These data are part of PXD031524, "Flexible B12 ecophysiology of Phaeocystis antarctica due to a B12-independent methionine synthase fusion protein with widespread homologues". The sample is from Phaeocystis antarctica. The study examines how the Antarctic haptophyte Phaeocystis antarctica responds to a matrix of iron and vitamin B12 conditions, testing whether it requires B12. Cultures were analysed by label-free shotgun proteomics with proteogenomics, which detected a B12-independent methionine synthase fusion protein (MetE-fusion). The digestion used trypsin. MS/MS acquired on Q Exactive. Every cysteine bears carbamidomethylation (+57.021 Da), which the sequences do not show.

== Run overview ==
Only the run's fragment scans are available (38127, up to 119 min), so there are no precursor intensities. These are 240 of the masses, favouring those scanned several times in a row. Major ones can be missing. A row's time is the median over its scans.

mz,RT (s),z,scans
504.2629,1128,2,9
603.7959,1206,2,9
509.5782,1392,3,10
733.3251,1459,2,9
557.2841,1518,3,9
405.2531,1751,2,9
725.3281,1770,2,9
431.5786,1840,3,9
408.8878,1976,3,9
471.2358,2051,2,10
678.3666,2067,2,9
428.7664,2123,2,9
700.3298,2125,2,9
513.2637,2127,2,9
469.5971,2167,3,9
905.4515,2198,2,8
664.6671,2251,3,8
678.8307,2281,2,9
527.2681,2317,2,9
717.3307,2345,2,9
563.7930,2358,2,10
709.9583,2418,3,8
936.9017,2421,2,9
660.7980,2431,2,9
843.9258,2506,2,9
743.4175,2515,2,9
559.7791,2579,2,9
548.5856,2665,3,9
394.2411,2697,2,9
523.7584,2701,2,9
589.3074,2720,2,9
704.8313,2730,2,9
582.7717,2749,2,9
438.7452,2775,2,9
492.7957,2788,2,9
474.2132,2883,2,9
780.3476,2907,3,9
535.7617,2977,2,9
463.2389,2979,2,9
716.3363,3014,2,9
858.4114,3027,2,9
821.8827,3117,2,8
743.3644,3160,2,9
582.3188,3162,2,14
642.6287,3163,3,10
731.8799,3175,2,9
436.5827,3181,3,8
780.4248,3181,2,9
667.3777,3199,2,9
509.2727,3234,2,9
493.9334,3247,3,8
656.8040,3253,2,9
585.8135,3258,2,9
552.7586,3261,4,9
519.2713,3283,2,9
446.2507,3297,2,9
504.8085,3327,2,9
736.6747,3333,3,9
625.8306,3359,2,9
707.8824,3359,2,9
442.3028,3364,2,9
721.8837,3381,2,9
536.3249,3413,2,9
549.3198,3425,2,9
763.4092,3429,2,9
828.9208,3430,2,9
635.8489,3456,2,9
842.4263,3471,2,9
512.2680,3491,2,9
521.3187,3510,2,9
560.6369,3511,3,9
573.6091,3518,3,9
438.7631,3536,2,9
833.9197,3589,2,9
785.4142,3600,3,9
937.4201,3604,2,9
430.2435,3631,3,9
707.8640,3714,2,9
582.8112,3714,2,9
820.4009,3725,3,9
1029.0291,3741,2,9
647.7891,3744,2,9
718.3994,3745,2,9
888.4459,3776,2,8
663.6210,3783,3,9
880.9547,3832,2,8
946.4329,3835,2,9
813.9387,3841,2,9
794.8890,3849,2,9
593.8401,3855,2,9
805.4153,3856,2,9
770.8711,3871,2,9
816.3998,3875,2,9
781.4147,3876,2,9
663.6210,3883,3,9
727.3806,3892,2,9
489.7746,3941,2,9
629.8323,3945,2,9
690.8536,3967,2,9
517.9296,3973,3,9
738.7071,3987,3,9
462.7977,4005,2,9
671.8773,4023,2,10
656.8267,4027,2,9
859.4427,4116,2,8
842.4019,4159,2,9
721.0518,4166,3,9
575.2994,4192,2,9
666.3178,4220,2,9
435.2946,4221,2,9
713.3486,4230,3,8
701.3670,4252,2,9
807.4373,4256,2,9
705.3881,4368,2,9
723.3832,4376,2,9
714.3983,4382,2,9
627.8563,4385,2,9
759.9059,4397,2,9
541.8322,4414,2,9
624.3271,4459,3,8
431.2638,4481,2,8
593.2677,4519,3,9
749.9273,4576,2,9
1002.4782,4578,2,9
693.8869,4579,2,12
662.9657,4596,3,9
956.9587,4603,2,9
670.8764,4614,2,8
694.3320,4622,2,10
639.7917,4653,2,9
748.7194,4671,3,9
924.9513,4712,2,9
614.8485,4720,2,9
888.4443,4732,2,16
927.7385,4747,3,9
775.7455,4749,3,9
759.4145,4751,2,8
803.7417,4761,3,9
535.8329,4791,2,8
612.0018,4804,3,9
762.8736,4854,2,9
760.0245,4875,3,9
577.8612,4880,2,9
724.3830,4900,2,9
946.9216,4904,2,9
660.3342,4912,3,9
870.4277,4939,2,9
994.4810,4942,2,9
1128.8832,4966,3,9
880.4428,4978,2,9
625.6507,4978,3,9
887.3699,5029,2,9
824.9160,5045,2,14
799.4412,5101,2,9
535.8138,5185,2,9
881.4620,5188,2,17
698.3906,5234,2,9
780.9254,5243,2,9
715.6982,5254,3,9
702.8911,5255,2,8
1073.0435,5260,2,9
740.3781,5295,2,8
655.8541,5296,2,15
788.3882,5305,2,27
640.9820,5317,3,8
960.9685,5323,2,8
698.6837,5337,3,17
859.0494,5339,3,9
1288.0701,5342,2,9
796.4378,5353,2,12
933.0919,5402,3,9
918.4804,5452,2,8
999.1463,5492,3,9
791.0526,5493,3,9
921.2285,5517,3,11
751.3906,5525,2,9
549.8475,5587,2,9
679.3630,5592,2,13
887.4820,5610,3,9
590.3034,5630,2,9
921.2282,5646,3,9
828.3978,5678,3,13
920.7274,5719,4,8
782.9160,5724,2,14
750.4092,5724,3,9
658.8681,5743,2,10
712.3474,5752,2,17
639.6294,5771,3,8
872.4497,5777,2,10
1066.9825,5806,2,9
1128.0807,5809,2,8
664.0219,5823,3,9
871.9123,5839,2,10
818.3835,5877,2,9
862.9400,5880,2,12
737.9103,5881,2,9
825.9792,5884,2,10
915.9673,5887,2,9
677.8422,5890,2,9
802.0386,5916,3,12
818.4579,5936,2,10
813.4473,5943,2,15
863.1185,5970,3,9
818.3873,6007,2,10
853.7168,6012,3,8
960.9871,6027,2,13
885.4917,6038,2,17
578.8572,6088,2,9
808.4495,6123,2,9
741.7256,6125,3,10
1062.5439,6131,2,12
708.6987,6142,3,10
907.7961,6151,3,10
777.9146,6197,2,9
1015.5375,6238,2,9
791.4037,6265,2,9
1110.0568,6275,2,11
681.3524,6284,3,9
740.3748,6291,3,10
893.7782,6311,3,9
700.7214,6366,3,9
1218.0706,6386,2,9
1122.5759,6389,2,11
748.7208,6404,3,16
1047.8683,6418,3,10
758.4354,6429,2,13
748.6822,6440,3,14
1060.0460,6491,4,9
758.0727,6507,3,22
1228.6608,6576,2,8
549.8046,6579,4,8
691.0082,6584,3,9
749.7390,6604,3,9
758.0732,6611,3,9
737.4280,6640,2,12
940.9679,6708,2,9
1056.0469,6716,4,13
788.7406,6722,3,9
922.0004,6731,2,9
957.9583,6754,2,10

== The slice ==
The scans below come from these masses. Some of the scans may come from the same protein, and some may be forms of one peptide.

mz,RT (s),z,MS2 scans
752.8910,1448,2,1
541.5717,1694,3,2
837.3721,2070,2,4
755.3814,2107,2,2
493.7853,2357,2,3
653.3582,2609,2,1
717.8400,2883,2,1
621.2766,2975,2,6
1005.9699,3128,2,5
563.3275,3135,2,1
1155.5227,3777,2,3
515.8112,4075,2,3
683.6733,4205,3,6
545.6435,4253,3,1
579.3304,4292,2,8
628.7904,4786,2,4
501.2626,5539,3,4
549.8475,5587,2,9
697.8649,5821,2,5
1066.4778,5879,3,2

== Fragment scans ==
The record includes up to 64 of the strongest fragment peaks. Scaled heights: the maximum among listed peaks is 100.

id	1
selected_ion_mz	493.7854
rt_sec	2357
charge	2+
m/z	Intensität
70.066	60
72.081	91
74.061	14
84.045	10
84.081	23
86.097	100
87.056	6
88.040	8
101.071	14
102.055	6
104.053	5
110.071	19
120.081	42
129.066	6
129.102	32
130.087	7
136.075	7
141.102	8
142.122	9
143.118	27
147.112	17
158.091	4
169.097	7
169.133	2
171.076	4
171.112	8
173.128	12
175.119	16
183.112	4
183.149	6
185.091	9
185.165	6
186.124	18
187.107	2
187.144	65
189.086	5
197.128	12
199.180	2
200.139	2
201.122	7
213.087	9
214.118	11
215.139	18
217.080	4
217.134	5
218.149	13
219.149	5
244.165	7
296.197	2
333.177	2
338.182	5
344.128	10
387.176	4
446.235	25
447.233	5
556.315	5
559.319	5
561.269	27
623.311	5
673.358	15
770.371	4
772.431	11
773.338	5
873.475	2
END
Proposed peptide: ITVNLPSSR (very high)
Identified fragments: 70.066 [immonium P] | 72.081 [immonium V] | 74.061 [immonium T] | 86.097 [immonium L/I] | 87.056 [immonium N] | 158.091 [y1-17] | 173.128 [internal-TV-28] | 175.119 [y1] | 183.112 [internal-TV-18] | 185.091 [internal-PS] | 186.124 [internal-VN-28] | 187.144 [a2] | 197.128 [b2-18] | 201.122 [internal-TV] | 214.118 [internal-VN] | 215.139 [b2] | 296.197 [b3-18] | 446.235 [y4] | 559.319 [y5] | 673.358 [y6] | 772.431 [y7] | 873.475 [y8]

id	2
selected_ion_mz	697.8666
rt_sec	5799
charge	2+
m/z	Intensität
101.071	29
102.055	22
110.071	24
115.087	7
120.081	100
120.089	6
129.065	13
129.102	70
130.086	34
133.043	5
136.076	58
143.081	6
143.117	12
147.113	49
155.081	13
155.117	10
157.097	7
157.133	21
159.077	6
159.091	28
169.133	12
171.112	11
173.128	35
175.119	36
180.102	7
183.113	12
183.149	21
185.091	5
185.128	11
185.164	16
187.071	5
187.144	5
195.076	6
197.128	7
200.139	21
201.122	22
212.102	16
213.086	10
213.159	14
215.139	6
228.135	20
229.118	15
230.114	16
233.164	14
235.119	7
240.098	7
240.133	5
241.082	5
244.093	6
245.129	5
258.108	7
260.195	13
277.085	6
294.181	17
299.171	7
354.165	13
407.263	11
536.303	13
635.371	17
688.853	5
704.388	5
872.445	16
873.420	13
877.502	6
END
Proposed peptide: QELM[Oxidation]EIVEFLK (very high)
Identified fragments: 101.071 [a1] | 102.055 [immonium E] | 120.081 [immonium F] | 129.102 [y1-18] | 130.086 [y1-17] | 147.113 [y1] | 230.114 [a2] | 240.098 [b2-18] | 241.082 [b2-17] | 258.108 [b2] | 260.195 [y2] | 354.165 [b3-17] | 407.263 [y3] | 536.303 [y4] | 635.371 [y5] | 688.853 [precursor-18(2+)] | 877.502 [y7]

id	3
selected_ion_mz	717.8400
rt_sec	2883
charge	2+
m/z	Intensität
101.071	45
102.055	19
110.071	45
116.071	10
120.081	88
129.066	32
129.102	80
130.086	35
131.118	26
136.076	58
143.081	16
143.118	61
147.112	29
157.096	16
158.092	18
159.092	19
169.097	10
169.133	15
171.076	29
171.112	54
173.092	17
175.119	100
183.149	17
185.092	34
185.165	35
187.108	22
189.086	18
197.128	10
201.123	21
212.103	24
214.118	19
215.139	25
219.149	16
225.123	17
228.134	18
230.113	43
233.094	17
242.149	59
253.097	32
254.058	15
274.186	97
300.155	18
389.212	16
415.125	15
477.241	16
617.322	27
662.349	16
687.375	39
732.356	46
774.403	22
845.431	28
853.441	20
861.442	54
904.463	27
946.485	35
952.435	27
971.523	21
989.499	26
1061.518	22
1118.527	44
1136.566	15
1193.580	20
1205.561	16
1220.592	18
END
Proposed peptide: GATSGDTLDLDDVR (very high)
Identified fragments: 101.071 [a2] | 129.066 [b2] | 158.092 [y1-17] | 175.119 [y1] | 212.103 [b3-18] | 230.113 [b3] | 274.186 [y2] | 389.212 [y3] | 617.322 [y5] | 732.356 [y6] | 845.431 [y7] | 946.485 [y8] | 1061.518 [y9] | 1118.527 [y10] | 1205.561 [y11]

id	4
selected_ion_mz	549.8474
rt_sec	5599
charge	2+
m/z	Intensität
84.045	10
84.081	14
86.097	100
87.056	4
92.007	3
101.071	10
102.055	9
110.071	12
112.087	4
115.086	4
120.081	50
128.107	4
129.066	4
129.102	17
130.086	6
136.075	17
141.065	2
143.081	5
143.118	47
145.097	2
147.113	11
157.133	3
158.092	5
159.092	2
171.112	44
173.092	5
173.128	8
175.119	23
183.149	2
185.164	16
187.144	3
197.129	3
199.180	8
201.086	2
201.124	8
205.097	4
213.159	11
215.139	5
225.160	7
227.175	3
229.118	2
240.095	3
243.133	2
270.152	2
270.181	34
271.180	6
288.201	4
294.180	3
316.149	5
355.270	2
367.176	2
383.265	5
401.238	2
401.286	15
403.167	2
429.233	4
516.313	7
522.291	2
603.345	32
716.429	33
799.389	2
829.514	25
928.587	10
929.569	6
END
Proposed peptide: GIVLISDIIR (very high)
Identified fragments: 86.097 [immonium L/I] | 112.087 [immonium R-17] | 143.118 [a2] | 158.092 [y1-17] | 171.112 [b2] | 173.128 [internal-IS-28] | 175.119 [y1] | 185.164 [internal-IV-28] | 199.180 [internal-LI-28] | 201.124 [internal-IS] | 213.159 [internal-IV] | 227.175 [internal-LI] | 229.118 [internal-DI] | 270.181 [b3] | 288.201 [y2] | 316.149 [internal-ISD] | 355.270 [a4] | 383.265 [b4] | 401.286 [y3] | 429.233 [internal-LISD] | 516.313 [y4] | 603.345 [y5] | 716.429 [y6] | 829.514 [y7] | 928.587 [y8]

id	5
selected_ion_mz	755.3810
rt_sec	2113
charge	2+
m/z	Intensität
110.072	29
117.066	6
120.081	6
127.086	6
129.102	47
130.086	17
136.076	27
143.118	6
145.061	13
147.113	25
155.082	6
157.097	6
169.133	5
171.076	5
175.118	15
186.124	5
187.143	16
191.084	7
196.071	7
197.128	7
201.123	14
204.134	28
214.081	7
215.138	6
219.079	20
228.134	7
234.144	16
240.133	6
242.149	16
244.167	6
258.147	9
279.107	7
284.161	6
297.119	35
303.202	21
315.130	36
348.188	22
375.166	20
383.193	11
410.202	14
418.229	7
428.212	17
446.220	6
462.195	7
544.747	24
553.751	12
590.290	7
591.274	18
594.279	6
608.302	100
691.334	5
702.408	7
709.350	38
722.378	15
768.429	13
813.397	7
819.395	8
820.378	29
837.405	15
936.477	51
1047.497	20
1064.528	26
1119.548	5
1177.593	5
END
Proposed peptide: GSSTLQVQTPYNSK (very high)
Identified fragments: 117.066 [a2] | 129.102 [y1-18] | 130.086 [y1-17] | 136.076 [immonium Y] | 145.061 [b2] | 147.113 [y1] | 187.143 [internal-TL-28] | 197.128 [internal-TL-18] | 214.081 [b3-18] | 215.138 [internal-TL] | 228.134 [internal-QV] | 234.144 [y2] | 242.149 [internal-LQ] | 315.130 [b4-18] | 348.188 [y3] | 375.166 [internal-PYN] | 410.202 [y7-18(2+)] | 418.229 [a5] | 428.212 [b5-18] | 446.220 [b5] | 462.195 [internal-PYNS] | 590.290 [y5-18] | 591.274 [y5-17] | 608.302 [y5] | 691.334 [y6-18] | 709.350 [y6] | 819.395 [y7-18] | 820.378 [y7-17] | 837.405 [y7] | 936.477 [y8] | 1047.497 [y9-17] | 1064.528 [y9]

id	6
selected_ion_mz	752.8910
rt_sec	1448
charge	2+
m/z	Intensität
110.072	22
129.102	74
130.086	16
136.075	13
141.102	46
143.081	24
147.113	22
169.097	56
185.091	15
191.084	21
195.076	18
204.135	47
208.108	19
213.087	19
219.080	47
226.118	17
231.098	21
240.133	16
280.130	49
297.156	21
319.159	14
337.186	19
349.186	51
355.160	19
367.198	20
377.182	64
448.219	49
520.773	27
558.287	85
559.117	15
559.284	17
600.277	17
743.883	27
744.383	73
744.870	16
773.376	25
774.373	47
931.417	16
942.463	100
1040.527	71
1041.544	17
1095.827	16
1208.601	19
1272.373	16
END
Proposed peptide: QPAPAPAVSQPAADGK (very high)
Identified fragments: 129.102 [y1-18] | 130.086 [y1-17] | 141.102 [internal-PA-28] | 143.081 [internal-AA] | 147.113 [y1] | 169.097 [internal-PA] | 204.135 [y2] | 208.108 [b2-18] | 226.118 [b2] | 240.133 [internal-APA] | 280.130 [b3-17] | 297.156 [b3] | 319.159 [y3] | 337.186 [internal-PAPA] | 355.160 [internal-PAAD] | 377.182 [b4-17] | 448.219 [b5-17] | 520.773 [y11(2+)] | 558.287 [y6] | 743.883 [precursor-18(2+)] | 744.383 [precursor-17(2+)] | 773.376 [y8] | 1040.527 [y11]

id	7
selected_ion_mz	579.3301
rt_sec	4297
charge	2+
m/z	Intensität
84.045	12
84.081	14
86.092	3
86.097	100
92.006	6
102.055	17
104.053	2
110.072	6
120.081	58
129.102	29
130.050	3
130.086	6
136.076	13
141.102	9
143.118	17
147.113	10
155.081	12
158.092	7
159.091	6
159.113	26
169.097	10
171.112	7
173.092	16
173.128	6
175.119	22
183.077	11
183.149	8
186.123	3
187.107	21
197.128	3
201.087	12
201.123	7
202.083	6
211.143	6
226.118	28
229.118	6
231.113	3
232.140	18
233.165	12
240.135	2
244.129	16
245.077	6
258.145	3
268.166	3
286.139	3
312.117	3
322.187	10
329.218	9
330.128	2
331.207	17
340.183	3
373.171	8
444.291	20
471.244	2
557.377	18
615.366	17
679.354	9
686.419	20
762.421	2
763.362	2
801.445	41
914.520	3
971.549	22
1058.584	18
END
Proposed peptide: VSGLDEILVGR (very high)
Identified fragments: 84.045 [immonium E-18] | 86.097 [immonium L/I] | 102.055 [immonium E] | 143.118 [internal-GL-28] | 158.092 [y1-17] | 159.113 [a2] | 169.097 [b2-18] | 171.112 [internal-GL] | 175.119 [y1] | 187.107 [b2] | 201.123 [internal-LD-28] | 226.118 [b3-18] | 229.118 [internal-LD] | 232.140 [y2] | 240.135 [internal-SGL-18] | 244.129 [b3] | 245.077 [internal-DE] | 258.145 [internal-SGL] | 286.139 [internal-GLD] | 331.207 [y3] | 373.171 [internal-SGLD] | 444.291 [y4] | 471.244 [internal-LDEI] | 557.377 [y5] | 686.419 [y6] | 801.445 [y7] | 914.520 [y8] | 971.549 [y9] | 1058.584 [y10]

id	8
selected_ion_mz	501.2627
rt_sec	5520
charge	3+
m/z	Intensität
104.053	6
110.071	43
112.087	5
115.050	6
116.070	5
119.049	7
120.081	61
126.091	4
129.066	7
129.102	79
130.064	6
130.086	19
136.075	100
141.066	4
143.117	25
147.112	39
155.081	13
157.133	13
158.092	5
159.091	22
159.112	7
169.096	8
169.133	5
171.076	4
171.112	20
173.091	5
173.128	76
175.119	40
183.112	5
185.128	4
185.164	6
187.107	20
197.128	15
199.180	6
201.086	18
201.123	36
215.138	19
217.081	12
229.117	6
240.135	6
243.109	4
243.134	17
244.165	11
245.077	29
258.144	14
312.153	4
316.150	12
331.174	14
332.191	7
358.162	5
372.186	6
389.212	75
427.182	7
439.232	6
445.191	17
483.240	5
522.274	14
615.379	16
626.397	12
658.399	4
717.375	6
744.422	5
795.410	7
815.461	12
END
Proposed peptide: SLDEIEAELLGGQK (very high)
Identified fragments: 129.102 [y1-18] | 130.086 [y1-17] | 147.112 [y1] | 173.128 [a2] | 183.112 [b2-18] | 201.123 [b2] | 243.109 [internal-GGQ] | 258.144 [y2-17] | 316.150 [b3] | 332.191 [y3] | 358.162 [internal-LDE] | 372.186 [y4-17] | 389.212 [y4] | 427.182 [b4-18] | 445.191 [b4] | 615.379 [y6] | 744.422 [y7] | 815.461 [y8]

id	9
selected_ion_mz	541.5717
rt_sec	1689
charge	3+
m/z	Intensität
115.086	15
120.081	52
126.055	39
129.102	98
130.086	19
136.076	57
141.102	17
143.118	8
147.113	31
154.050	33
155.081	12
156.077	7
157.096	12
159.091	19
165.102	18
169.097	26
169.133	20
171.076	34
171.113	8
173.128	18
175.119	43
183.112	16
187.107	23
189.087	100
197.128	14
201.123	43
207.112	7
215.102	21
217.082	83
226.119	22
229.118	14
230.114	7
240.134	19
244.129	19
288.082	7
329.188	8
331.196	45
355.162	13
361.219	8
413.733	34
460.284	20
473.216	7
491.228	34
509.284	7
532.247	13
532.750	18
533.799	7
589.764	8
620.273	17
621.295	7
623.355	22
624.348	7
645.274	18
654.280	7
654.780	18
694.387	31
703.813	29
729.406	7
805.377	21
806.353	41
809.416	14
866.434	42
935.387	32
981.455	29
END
Proposed peptide: SEVEDKEWECPSK (very high)
Identified fragments: 129.102 [y1-18] | 130.086 [y1-17] | 147.113 [y1] | 157.096 [y3-18(2+)] | 159.091 [immonium W] | 189.087 [a2] | 217.082 [b2] | 331.196 [y3] | 473.216 [y4-18] | 491.228 [y4] | 532.247 [y8(2+)] | 589.764 [y9(2+)] | 620.273 [y5] | 645.274 [y10-18(2+)] | 654.280 [y10(2+)] | 703.813 [y11(2+)] | 806.353 [y6] | 935.387 [y7]

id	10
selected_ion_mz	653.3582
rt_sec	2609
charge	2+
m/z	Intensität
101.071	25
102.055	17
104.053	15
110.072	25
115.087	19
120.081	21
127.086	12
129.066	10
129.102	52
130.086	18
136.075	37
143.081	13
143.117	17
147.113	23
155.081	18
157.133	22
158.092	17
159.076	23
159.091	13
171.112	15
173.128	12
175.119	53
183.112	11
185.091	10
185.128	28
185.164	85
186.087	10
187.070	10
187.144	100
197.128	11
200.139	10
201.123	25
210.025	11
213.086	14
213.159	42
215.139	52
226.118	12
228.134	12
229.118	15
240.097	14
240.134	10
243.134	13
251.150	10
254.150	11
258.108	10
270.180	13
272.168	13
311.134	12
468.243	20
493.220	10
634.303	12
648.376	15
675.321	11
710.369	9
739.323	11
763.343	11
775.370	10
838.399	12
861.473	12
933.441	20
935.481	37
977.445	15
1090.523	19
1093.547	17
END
Proposed peptide: VLGTPQYTGLEK (high)
Identified fragments: 101.071 [immonium Q] | 102.055 [immonium E] | 129.102 [y1-18] | 130.086 [y1-17] | 136.075 [immonium Y] | 147.113 [y1] | 185.164 [a2] | 213.159 [b2] | 270.180 [b3] | 468.243 [y8(2+)] | 710.369 [y6] | 935.481 [y8] | 1093.547 [y10]

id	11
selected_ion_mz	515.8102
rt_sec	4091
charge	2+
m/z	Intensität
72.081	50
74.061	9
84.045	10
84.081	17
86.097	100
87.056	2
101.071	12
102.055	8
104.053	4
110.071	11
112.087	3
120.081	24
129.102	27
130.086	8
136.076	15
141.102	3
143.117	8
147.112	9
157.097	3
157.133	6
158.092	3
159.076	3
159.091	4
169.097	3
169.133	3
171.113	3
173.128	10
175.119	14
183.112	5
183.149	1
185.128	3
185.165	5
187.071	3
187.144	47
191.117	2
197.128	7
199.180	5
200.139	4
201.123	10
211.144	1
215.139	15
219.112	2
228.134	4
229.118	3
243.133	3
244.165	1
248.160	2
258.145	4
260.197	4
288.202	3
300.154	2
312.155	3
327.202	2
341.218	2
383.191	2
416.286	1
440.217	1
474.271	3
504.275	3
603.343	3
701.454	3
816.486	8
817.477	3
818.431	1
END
Proposed peptide: TLDALTGVLK (very high)
Identified fragments: 72.081 [immonium V] | 74.061 [a1] | 84.081 [immonium K-17] | 86.097 [immonium L/I] | 129.102 [y1-18] | 130.086 [y1-17] | 147.112 [y1] | 157.097 [internal-GV] | 157.133 [internal-AL-28] | 159.076 [internal-TG] | 185.128 [internal-AL] | 187.071 [internal-DA] | 187.144 [a2] | 197.128 [b2-18] | 201.123 [internal-LD-28] | 215.139 [b2] | 229.118 [internal-LD] | 258.145 [internal-TGV] | 260.197 [y2] | 300.154 [internal-LDA] | 312.155 [b3-18] | 383.191 [b4-18] | 416.286 [y4] | 701.454 [y7] | 816.486 [y8]

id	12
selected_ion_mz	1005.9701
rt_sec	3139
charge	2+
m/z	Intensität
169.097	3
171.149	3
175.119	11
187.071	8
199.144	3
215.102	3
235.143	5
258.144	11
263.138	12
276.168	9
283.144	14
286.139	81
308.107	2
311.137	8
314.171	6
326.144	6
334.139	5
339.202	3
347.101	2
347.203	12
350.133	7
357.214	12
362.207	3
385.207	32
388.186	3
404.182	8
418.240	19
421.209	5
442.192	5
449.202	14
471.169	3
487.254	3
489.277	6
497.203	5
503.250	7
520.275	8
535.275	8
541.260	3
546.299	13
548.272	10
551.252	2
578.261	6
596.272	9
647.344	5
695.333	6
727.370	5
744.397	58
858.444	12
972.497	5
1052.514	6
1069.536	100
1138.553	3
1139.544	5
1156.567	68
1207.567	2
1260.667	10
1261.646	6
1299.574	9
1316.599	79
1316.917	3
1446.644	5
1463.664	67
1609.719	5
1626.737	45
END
Proposed peptide: none found

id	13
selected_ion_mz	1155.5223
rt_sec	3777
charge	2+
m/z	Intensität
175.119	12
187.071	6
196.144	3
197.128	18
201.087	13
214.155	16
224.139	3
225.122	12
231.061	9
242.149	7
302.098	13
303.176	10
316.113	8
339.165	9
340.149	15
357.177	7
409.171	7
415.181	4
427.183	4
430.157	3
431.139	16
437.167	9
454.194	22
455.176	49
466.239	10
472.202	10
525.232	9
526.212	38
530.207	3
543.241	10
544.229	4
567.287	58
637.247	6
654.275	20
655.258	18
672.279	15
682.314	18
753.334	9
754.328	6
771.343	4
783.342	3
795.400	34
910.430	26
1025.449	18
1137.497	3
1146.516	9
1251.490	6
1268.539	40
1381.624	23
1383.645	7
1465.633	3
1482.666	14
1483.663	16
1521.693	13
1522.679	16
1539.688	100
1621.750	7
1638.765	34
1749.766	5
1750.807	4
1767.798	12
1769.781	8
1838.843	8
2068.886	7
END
Proposed peptide: QLDDAEVGTLNEDDLDTYQR (very high)
Identified fragments: 175.119 [y1] | 187.071 [internal-DA] | 201.087 [internal-AE] | 214.155 [a2] | 224.139 [b2-18] | 225.122 [b2-17] | 231.061 [internal-DD] | 242.149 [b2] | 302.098 [internal-DDA] | 303.176 [y2] | 316.113 [internal-DAE] | 339.165 [b3-18] | 340.149 [b3-17] | 357.177 [b3] | 415.181 [internal-LDDA] | 431.139 [internal-DDAE] | 454.194 [b4-18] | 455.176 [b4-17] | 466.239 [y3] | 472.202 [b4] | 525.232 [b5-18] | 526.212 [b5-17] | 543.241 [b5] | 567.287 [y4] | 654.275 [b6-18] | 655.258 [b6-17] | 672.279 [b6] | 682.314 [y5] | 753.334 [b7-18] | 754.328 [b7-17] | 771.343 [b7] | 795.400 [y6] | 910.430 [y7] | 1025.449 [y8] | 1146.516 [precursor-18(2+)] | 1268.539 [y10] | 1381.624 [y11] | 1465.633 [y12-17] | 1482.666 [y12] | 1483.663 [y12 13C] | 1521.693 [y13-18] | 1522.679 [y13-17] | 1539.688 [y13] | 1638.765 [y14] | 1767.798 [y15] | 1838.843 [y16] | 2068.886 [y18]

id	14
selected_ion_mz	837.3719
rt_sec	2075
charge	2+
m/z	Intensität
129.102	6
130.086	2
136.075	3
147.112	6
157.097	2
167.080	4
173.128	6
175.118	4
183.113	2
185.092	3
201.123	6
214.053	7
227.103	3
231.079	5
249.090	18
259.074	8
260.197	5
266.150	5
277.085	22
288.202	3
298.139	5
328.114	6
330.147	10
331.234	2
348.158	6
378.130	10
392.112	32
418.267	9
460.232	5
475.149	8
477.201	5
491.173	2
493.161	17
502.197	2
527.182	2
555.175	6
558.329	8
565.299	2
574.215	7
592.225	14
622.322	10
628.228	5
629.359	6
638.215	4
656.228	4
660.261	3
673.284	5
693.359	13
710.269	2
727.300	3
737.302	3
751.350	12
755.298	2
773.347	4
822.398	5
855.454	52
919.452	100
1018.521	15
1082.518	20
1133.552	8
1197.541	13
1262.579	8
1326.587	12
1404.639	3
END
Proposed peptide: VTM[Oxidation]EDYPEAGM[Oxidation]SALK (very high)
Identified fragments: 129.102 [y1-18] | 130.086 [y1-17] | 136.075 [immonium Y] | 147.112 [y1] | 173.128 [a2] | 183.113 [b2-18] | 201.123 [b2] | 227.103 [internal-PE] | 231.079 [internal-TM[Oxidation]-18] | 249.090 [internal-TM[Oxidation]] | 259.074 [internal-M[Oxidation]E-18] | 260.197 [y2] | 277.085 [internal-M[Oxidation]E] | 298.139 [internal-PEA] | 330.147 [b3-18] | 331.234 [y3] | 348.158 [b3] | 378.130 [internal-TM[Oxidation]E] | 392.112 [internal-M[Oxidation]ED] | 418.267 [y4] | 460.232 [y9(2+)] | 477.201 [b4] | 493.161 [internal-TM[Oxidation]ED] | 502.197 [internal-PEAGM[Oxidation]] | 555.175 [internal-M[Oxidation]EDY] | 565.299 [y5] | 574.215 [b5-18] | 592.225 [b5] | 622.322 [y6] | 629.359 [y7-64] | 693.359 [y7] | 727.300 [a6] | 755.298 [b6] | 822.398 [y8] | 855.454 [y9-64] | 919.452 [y9] | 1018.521 [y10-64] | 1082.518 [y10] | 1133.552 [y11-64] | 1197.541 [y11] | 1326.587 [y12]

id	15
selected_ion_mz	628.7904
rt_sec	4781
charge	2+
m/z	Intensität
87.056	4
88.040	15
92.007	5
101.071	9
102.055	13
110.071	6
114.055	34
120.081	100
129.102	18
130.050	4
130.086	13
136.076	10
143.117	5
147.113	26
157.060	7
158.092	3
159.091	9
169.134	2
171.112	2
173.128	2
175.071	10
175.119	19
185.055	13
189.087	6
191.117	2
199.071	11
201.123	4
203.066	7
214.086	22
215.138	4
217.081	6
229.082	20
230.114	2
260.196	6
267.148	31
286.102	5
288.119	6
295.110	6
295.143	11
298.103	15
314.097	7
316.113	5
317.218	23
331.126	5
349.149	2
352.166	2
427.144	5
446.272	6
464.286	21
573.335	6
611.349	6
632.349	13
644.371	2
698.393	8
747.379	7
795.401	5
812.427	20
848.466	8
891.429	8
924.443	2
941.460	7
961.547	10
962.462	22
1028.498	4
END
Proposed peptide: [Acetyl]-ADSENSFFGLK (very high)
Identified fragments: 87.056 [immonium N] | 88.040 [immonium D] | 102.055 [immonium E] | 114.055 [b1] | 120.081 [immonium F] | 129.102 [y1-18] | 130.086 [y1-17] | 143.117 [internal-GL-28] | 147.113 [y1] | 171.112 [internal-GL] | 175.071 [internal-DS-28] | 185.055 [internal-DS-18] | 189.087 [internal-SE-28] | 199.071 [internal-SE-18] | 203.066 [internal-DS] | 217.081 [internal-SE] | 229.082 [b2] | 260.196 [y2] | 267.148 [internal-FF-28] | 288.119 [a3] | 295.143 [internal-FF] | 298.103 [b3-18] | 316.113 [b3] | 317.218 [y3] | 331.126 [internal-SEN] | 349.149 [internal-NSF] | 352.166 [internal-FFG] | 427.144 [b4-18] | 446.272 [y4-18] | 464.286 [y4] | 611.349 [y5] | 698.393 [y6] | 795.401 [y7-17] | 812.427 [y7] | 924.443 [y8-17] | 941.460 [y8] | 1028.498 [y9]

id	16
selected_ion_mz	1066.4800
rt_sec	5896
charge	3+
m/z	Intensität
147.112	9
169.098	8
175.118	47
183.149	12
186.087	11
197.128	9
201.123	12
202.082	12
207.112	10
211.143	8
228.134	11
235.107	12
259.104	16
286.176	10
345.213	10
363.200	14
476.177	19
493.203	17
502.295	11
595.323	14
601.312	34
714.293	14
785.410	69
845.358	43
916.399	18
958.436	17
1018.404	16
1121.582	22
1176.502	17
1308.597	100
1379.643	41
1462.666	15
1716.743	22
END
Proposed peptide: no reliable match

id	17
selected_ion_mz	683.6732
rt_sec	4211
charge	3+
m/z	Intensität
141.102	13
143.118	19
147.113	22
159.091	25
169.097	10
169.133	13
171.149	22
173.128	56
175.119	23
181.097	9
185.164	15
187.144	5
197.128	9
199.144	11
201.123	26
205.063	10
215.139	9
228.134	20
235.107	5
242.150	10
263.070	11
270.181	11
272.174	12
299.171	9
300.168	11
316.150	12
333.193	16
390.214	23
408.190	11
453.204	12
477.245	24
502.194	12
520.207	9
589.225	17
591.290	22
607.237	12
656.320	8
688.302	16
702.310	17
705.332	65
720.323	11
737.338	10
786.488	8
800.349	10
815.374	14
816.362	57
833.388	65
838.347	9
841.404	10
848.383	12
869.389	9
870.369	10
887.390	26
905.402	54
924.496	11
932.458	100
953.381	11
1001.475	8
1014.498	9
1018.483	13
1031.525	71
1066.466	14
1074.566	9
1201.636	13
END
Proposed peptide: no reliable match

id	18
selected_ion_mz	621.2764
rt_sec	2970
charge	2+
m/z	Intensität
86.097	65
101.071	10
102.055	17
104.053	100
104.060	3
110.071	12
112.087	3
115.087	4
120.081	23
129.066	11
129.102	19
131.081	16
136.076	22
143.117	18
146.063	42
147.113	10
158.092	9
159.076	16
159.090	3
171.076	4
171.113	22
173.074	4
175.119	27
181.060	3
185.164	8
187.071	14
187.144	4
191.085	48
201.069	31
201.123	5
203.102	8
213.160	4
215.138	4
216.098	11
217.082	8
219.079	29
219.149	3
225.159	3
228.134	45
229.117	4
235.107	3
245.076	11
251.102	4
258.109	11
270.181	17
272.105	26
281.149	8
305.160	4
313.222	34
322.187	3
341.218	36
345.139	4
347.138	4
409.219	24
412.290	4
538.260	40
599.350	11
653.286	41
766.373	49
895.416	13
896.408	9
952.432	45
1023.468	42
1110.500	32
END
Proposed peptide: MSAGELDESFR (very high)
Identified fragments: 86.097 [immonium L/I] | 101.071 [internal-AG-28] | 102.055 [immonium E] | 104.053 [immonium M] | 112.087 [immonium R-17] | 120.081 [immonium F] | 129.066 [internal-AG] | 131.081 [internal-SA-28] | 158.092 [y1-17] | 159.076 [internal-SA] | 175.119 [y1] | 187.071 [internal-GE] | 191.085 [a2] | 201.069 [b2-18] | 201.123 [internal-LD-28] | 216.098 [internal-SAG] | 217.082 [internal-ES] | 219.079 [b2] | 229.117 [internal-LD] | 235.107 [internal-SF] | 245.076 [internal-DE] | 258.109 [internal-AGE] | 272.105 [b3-18] | 305.160 [y2-17] | 322.187 [y2] | 345.139 [internal-SAGE] | 347.138 [b4] | 409.219 [y3] | 538.260 [y4] | 653.286 [y5] | 766.373 [y6] | 895.416 [y7] | 952.432 [y8] | 1023.468 [y9] | 1110.500 [y10]

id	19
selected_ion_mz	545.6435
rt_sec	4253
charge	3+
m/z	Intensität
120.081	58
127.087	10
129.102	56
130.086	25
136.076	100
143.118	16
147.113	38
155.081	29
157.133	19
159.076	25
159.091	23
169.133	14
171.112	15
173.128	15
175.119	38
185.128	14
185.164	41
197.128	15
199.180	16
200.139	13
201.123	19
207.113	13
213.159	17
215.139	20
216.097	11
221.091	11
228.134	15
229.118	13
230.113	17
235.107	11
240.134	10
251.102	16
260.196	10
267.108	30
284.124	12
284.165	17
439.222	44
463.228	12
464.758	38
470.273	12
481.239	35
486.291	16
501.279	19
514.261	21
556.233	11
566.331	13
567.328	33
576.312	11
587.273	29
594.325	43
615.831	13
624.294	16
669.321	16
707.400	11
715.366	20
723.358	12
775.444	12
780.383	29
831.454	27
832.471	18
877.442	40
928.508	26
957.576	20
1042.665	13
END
Proposed peptide: HETLLLPGESANLIK (very high)
Identified fragments: 129.102 [y1-18] | 130.086 [y1-17] | 147.113 [y1] | 260.196 [y2] | 267.108 [b2] | 284.124 [internal-PGE] | 463.228 [b4-18] | 464.758 [y9(2+)] | 481.239 [b4] | 556.233 [internal-PGESAN] | 566.331 [a5] | 576.312 [b5-18] | 594.325 [b5] | 707.400 [b6] | 831.454 [y8] | 928.508 [y9]

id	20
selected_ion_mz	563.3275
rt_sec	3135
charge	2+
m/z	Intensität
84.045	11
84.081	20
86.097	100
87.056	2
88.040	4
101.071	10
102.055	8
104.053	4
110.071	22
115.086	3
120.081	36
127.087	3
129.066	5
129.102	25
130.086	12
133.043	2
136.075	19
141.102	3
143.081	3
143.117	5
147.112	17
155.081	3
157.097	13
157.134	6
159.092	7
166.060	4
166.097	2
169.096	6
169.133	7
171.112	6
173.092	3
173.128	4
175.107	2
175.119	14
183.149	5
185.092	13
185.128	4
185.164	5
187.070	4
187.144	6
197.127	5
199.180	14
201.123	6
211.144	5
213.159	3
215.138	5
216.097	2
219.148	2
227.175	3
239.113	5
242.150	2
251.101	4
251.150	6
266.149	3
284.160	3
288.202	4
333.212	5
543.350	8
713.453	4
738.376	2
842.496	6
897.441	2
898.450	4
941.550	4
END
Proposed peptide: SPVEGIPISVK (very high)
Identified fragments: 84.045 [immonium E-18] | 84.081 [immonium K-17] | 86.097 [immonium L/I] | 102.055 [immonium E] | 129.102 [y1-18] | 130.086 [y1-17] | 147.112 [y1] | 157.097 [a2] | 185.092 [b2] | 266.149 [b3-18] | 284.160 [b3] | 333.212 [y3] | 543.350 [y5] | 713.453 [y7] | 842.496 [y8]

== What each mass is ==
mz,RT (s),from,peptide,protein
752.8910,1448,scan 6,QPAPAPAVSQPAADGK,Uncharacterized protein (A0A7S0I4J6)
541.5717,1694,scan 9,SEVEDKEWECPSK,SAM domain-containing protein (A0A7S0HZ11)
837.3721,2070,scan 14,VTM[Oxidation]EDYPEAGM[Oxidation]SALK,Uncharacterized protein (A0A7S0I5H1)
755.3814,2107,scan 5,GSSTLQVQTPYNSK,Uncharacterized protein (A0A7S0E0D3)
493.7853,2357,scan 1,ITVNLPSSR,Uncharacterized protein (A0A7S0I4J6)
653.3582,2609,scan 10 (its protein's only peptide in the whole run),VLGTPQYTGLEK,LIM zinc-binding domain-containing protein (A0A7S0ERG9) (rests on one peptide)
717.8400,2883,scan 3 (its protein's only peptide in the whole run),GATSGDTLDLDDVR,phosphoribosyl-AMP cyclohydrolase (A0A7S0F3Q9) (rests on one peptide)
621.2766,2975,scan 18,MSAGELDESFR,Uncharacterized protein (A0A7S0I5H1)
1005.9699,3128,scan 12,unlabelled,-
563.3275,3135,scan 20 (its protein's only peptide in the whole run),SPVEGIPISVK,Amidase domain-containing protein (A0A7S0I607) (rests on one peptide)
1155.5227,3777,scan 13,QLDDAEVGTLNEDDLDTYQR,UBA domain-containing protein (A0A7S0H8L3)
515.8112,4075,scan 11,TLDALTGVLK,Uncharacterized protein (A0A7S0E0D3)
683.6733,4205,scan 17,unlabelled,-
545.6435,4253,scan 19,HETLLLPGESANLIK,ATPase AAA-type core domain-containing protein (A0A7S0EGD0)
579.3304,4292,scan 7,VSGLDEILVGR,Semialdehyde dehydrogenase dimerisation domain-containing protein (A0A6T7TWS6)
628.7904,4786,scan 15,[Acetyl]-ADSENSFFGLK,Uncharacterized protein (A0A7S0I5H1)
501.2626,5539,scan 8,SLDEIEAELLGGQK,Glycerol-3-phosphate dehydrogenase [NAD(+)] (A0A7S0I2A4)
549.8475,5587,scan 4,GIVLISDIIR,Glycerol-3-phosphate dehydrogenase [NAD(+)] (A0A7S0I2A4)
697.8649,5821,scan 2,QELM[Oxidation]EIVEFLK,ATPase AAA-type core domain-containing protein (A0A7S0EGD0)
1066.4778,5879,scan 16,unlabelled,-

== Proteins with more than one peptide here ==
- Scans 1 and 6: 2 peptides of Uncharacterized protein (PANT1444_LOCUS20475, A0A7S0I4J6). These scans cover residues 26-50 of its 177 residues.
- Scans 2 and 19: 2 peptides of ATPase AAA-type core domain-containing protein (PANT1444_LOCUS8047, A0A7S0EGD0). These scans cover residues 126-140 and 233-243 of its 291 residues.
- Scans 4 and 8: 2 peptides of Glycerol-3-phosphate dehydrogenase [NAD(+)] (PANT1444_LOCUS19592, A0A7S0I2A4). These scans cover residues 146-155 and 302-315 of its 343 residues.
- Scans 5 and 11: 2 peptides of Uncharacterized protein (PANT1444_LOCUS2312, A0A7S0E0D3). These scans cover residues 135-144 and 257-270 of its 477 residues.
- Scans 14, 15 and 18: 3 peptides of Uncharacterized protein (PANT1444_LOCUS21128, A0A7S0I5H1). These scans cover residues 2-12, 35-45 and 83-97 of its 106 residues.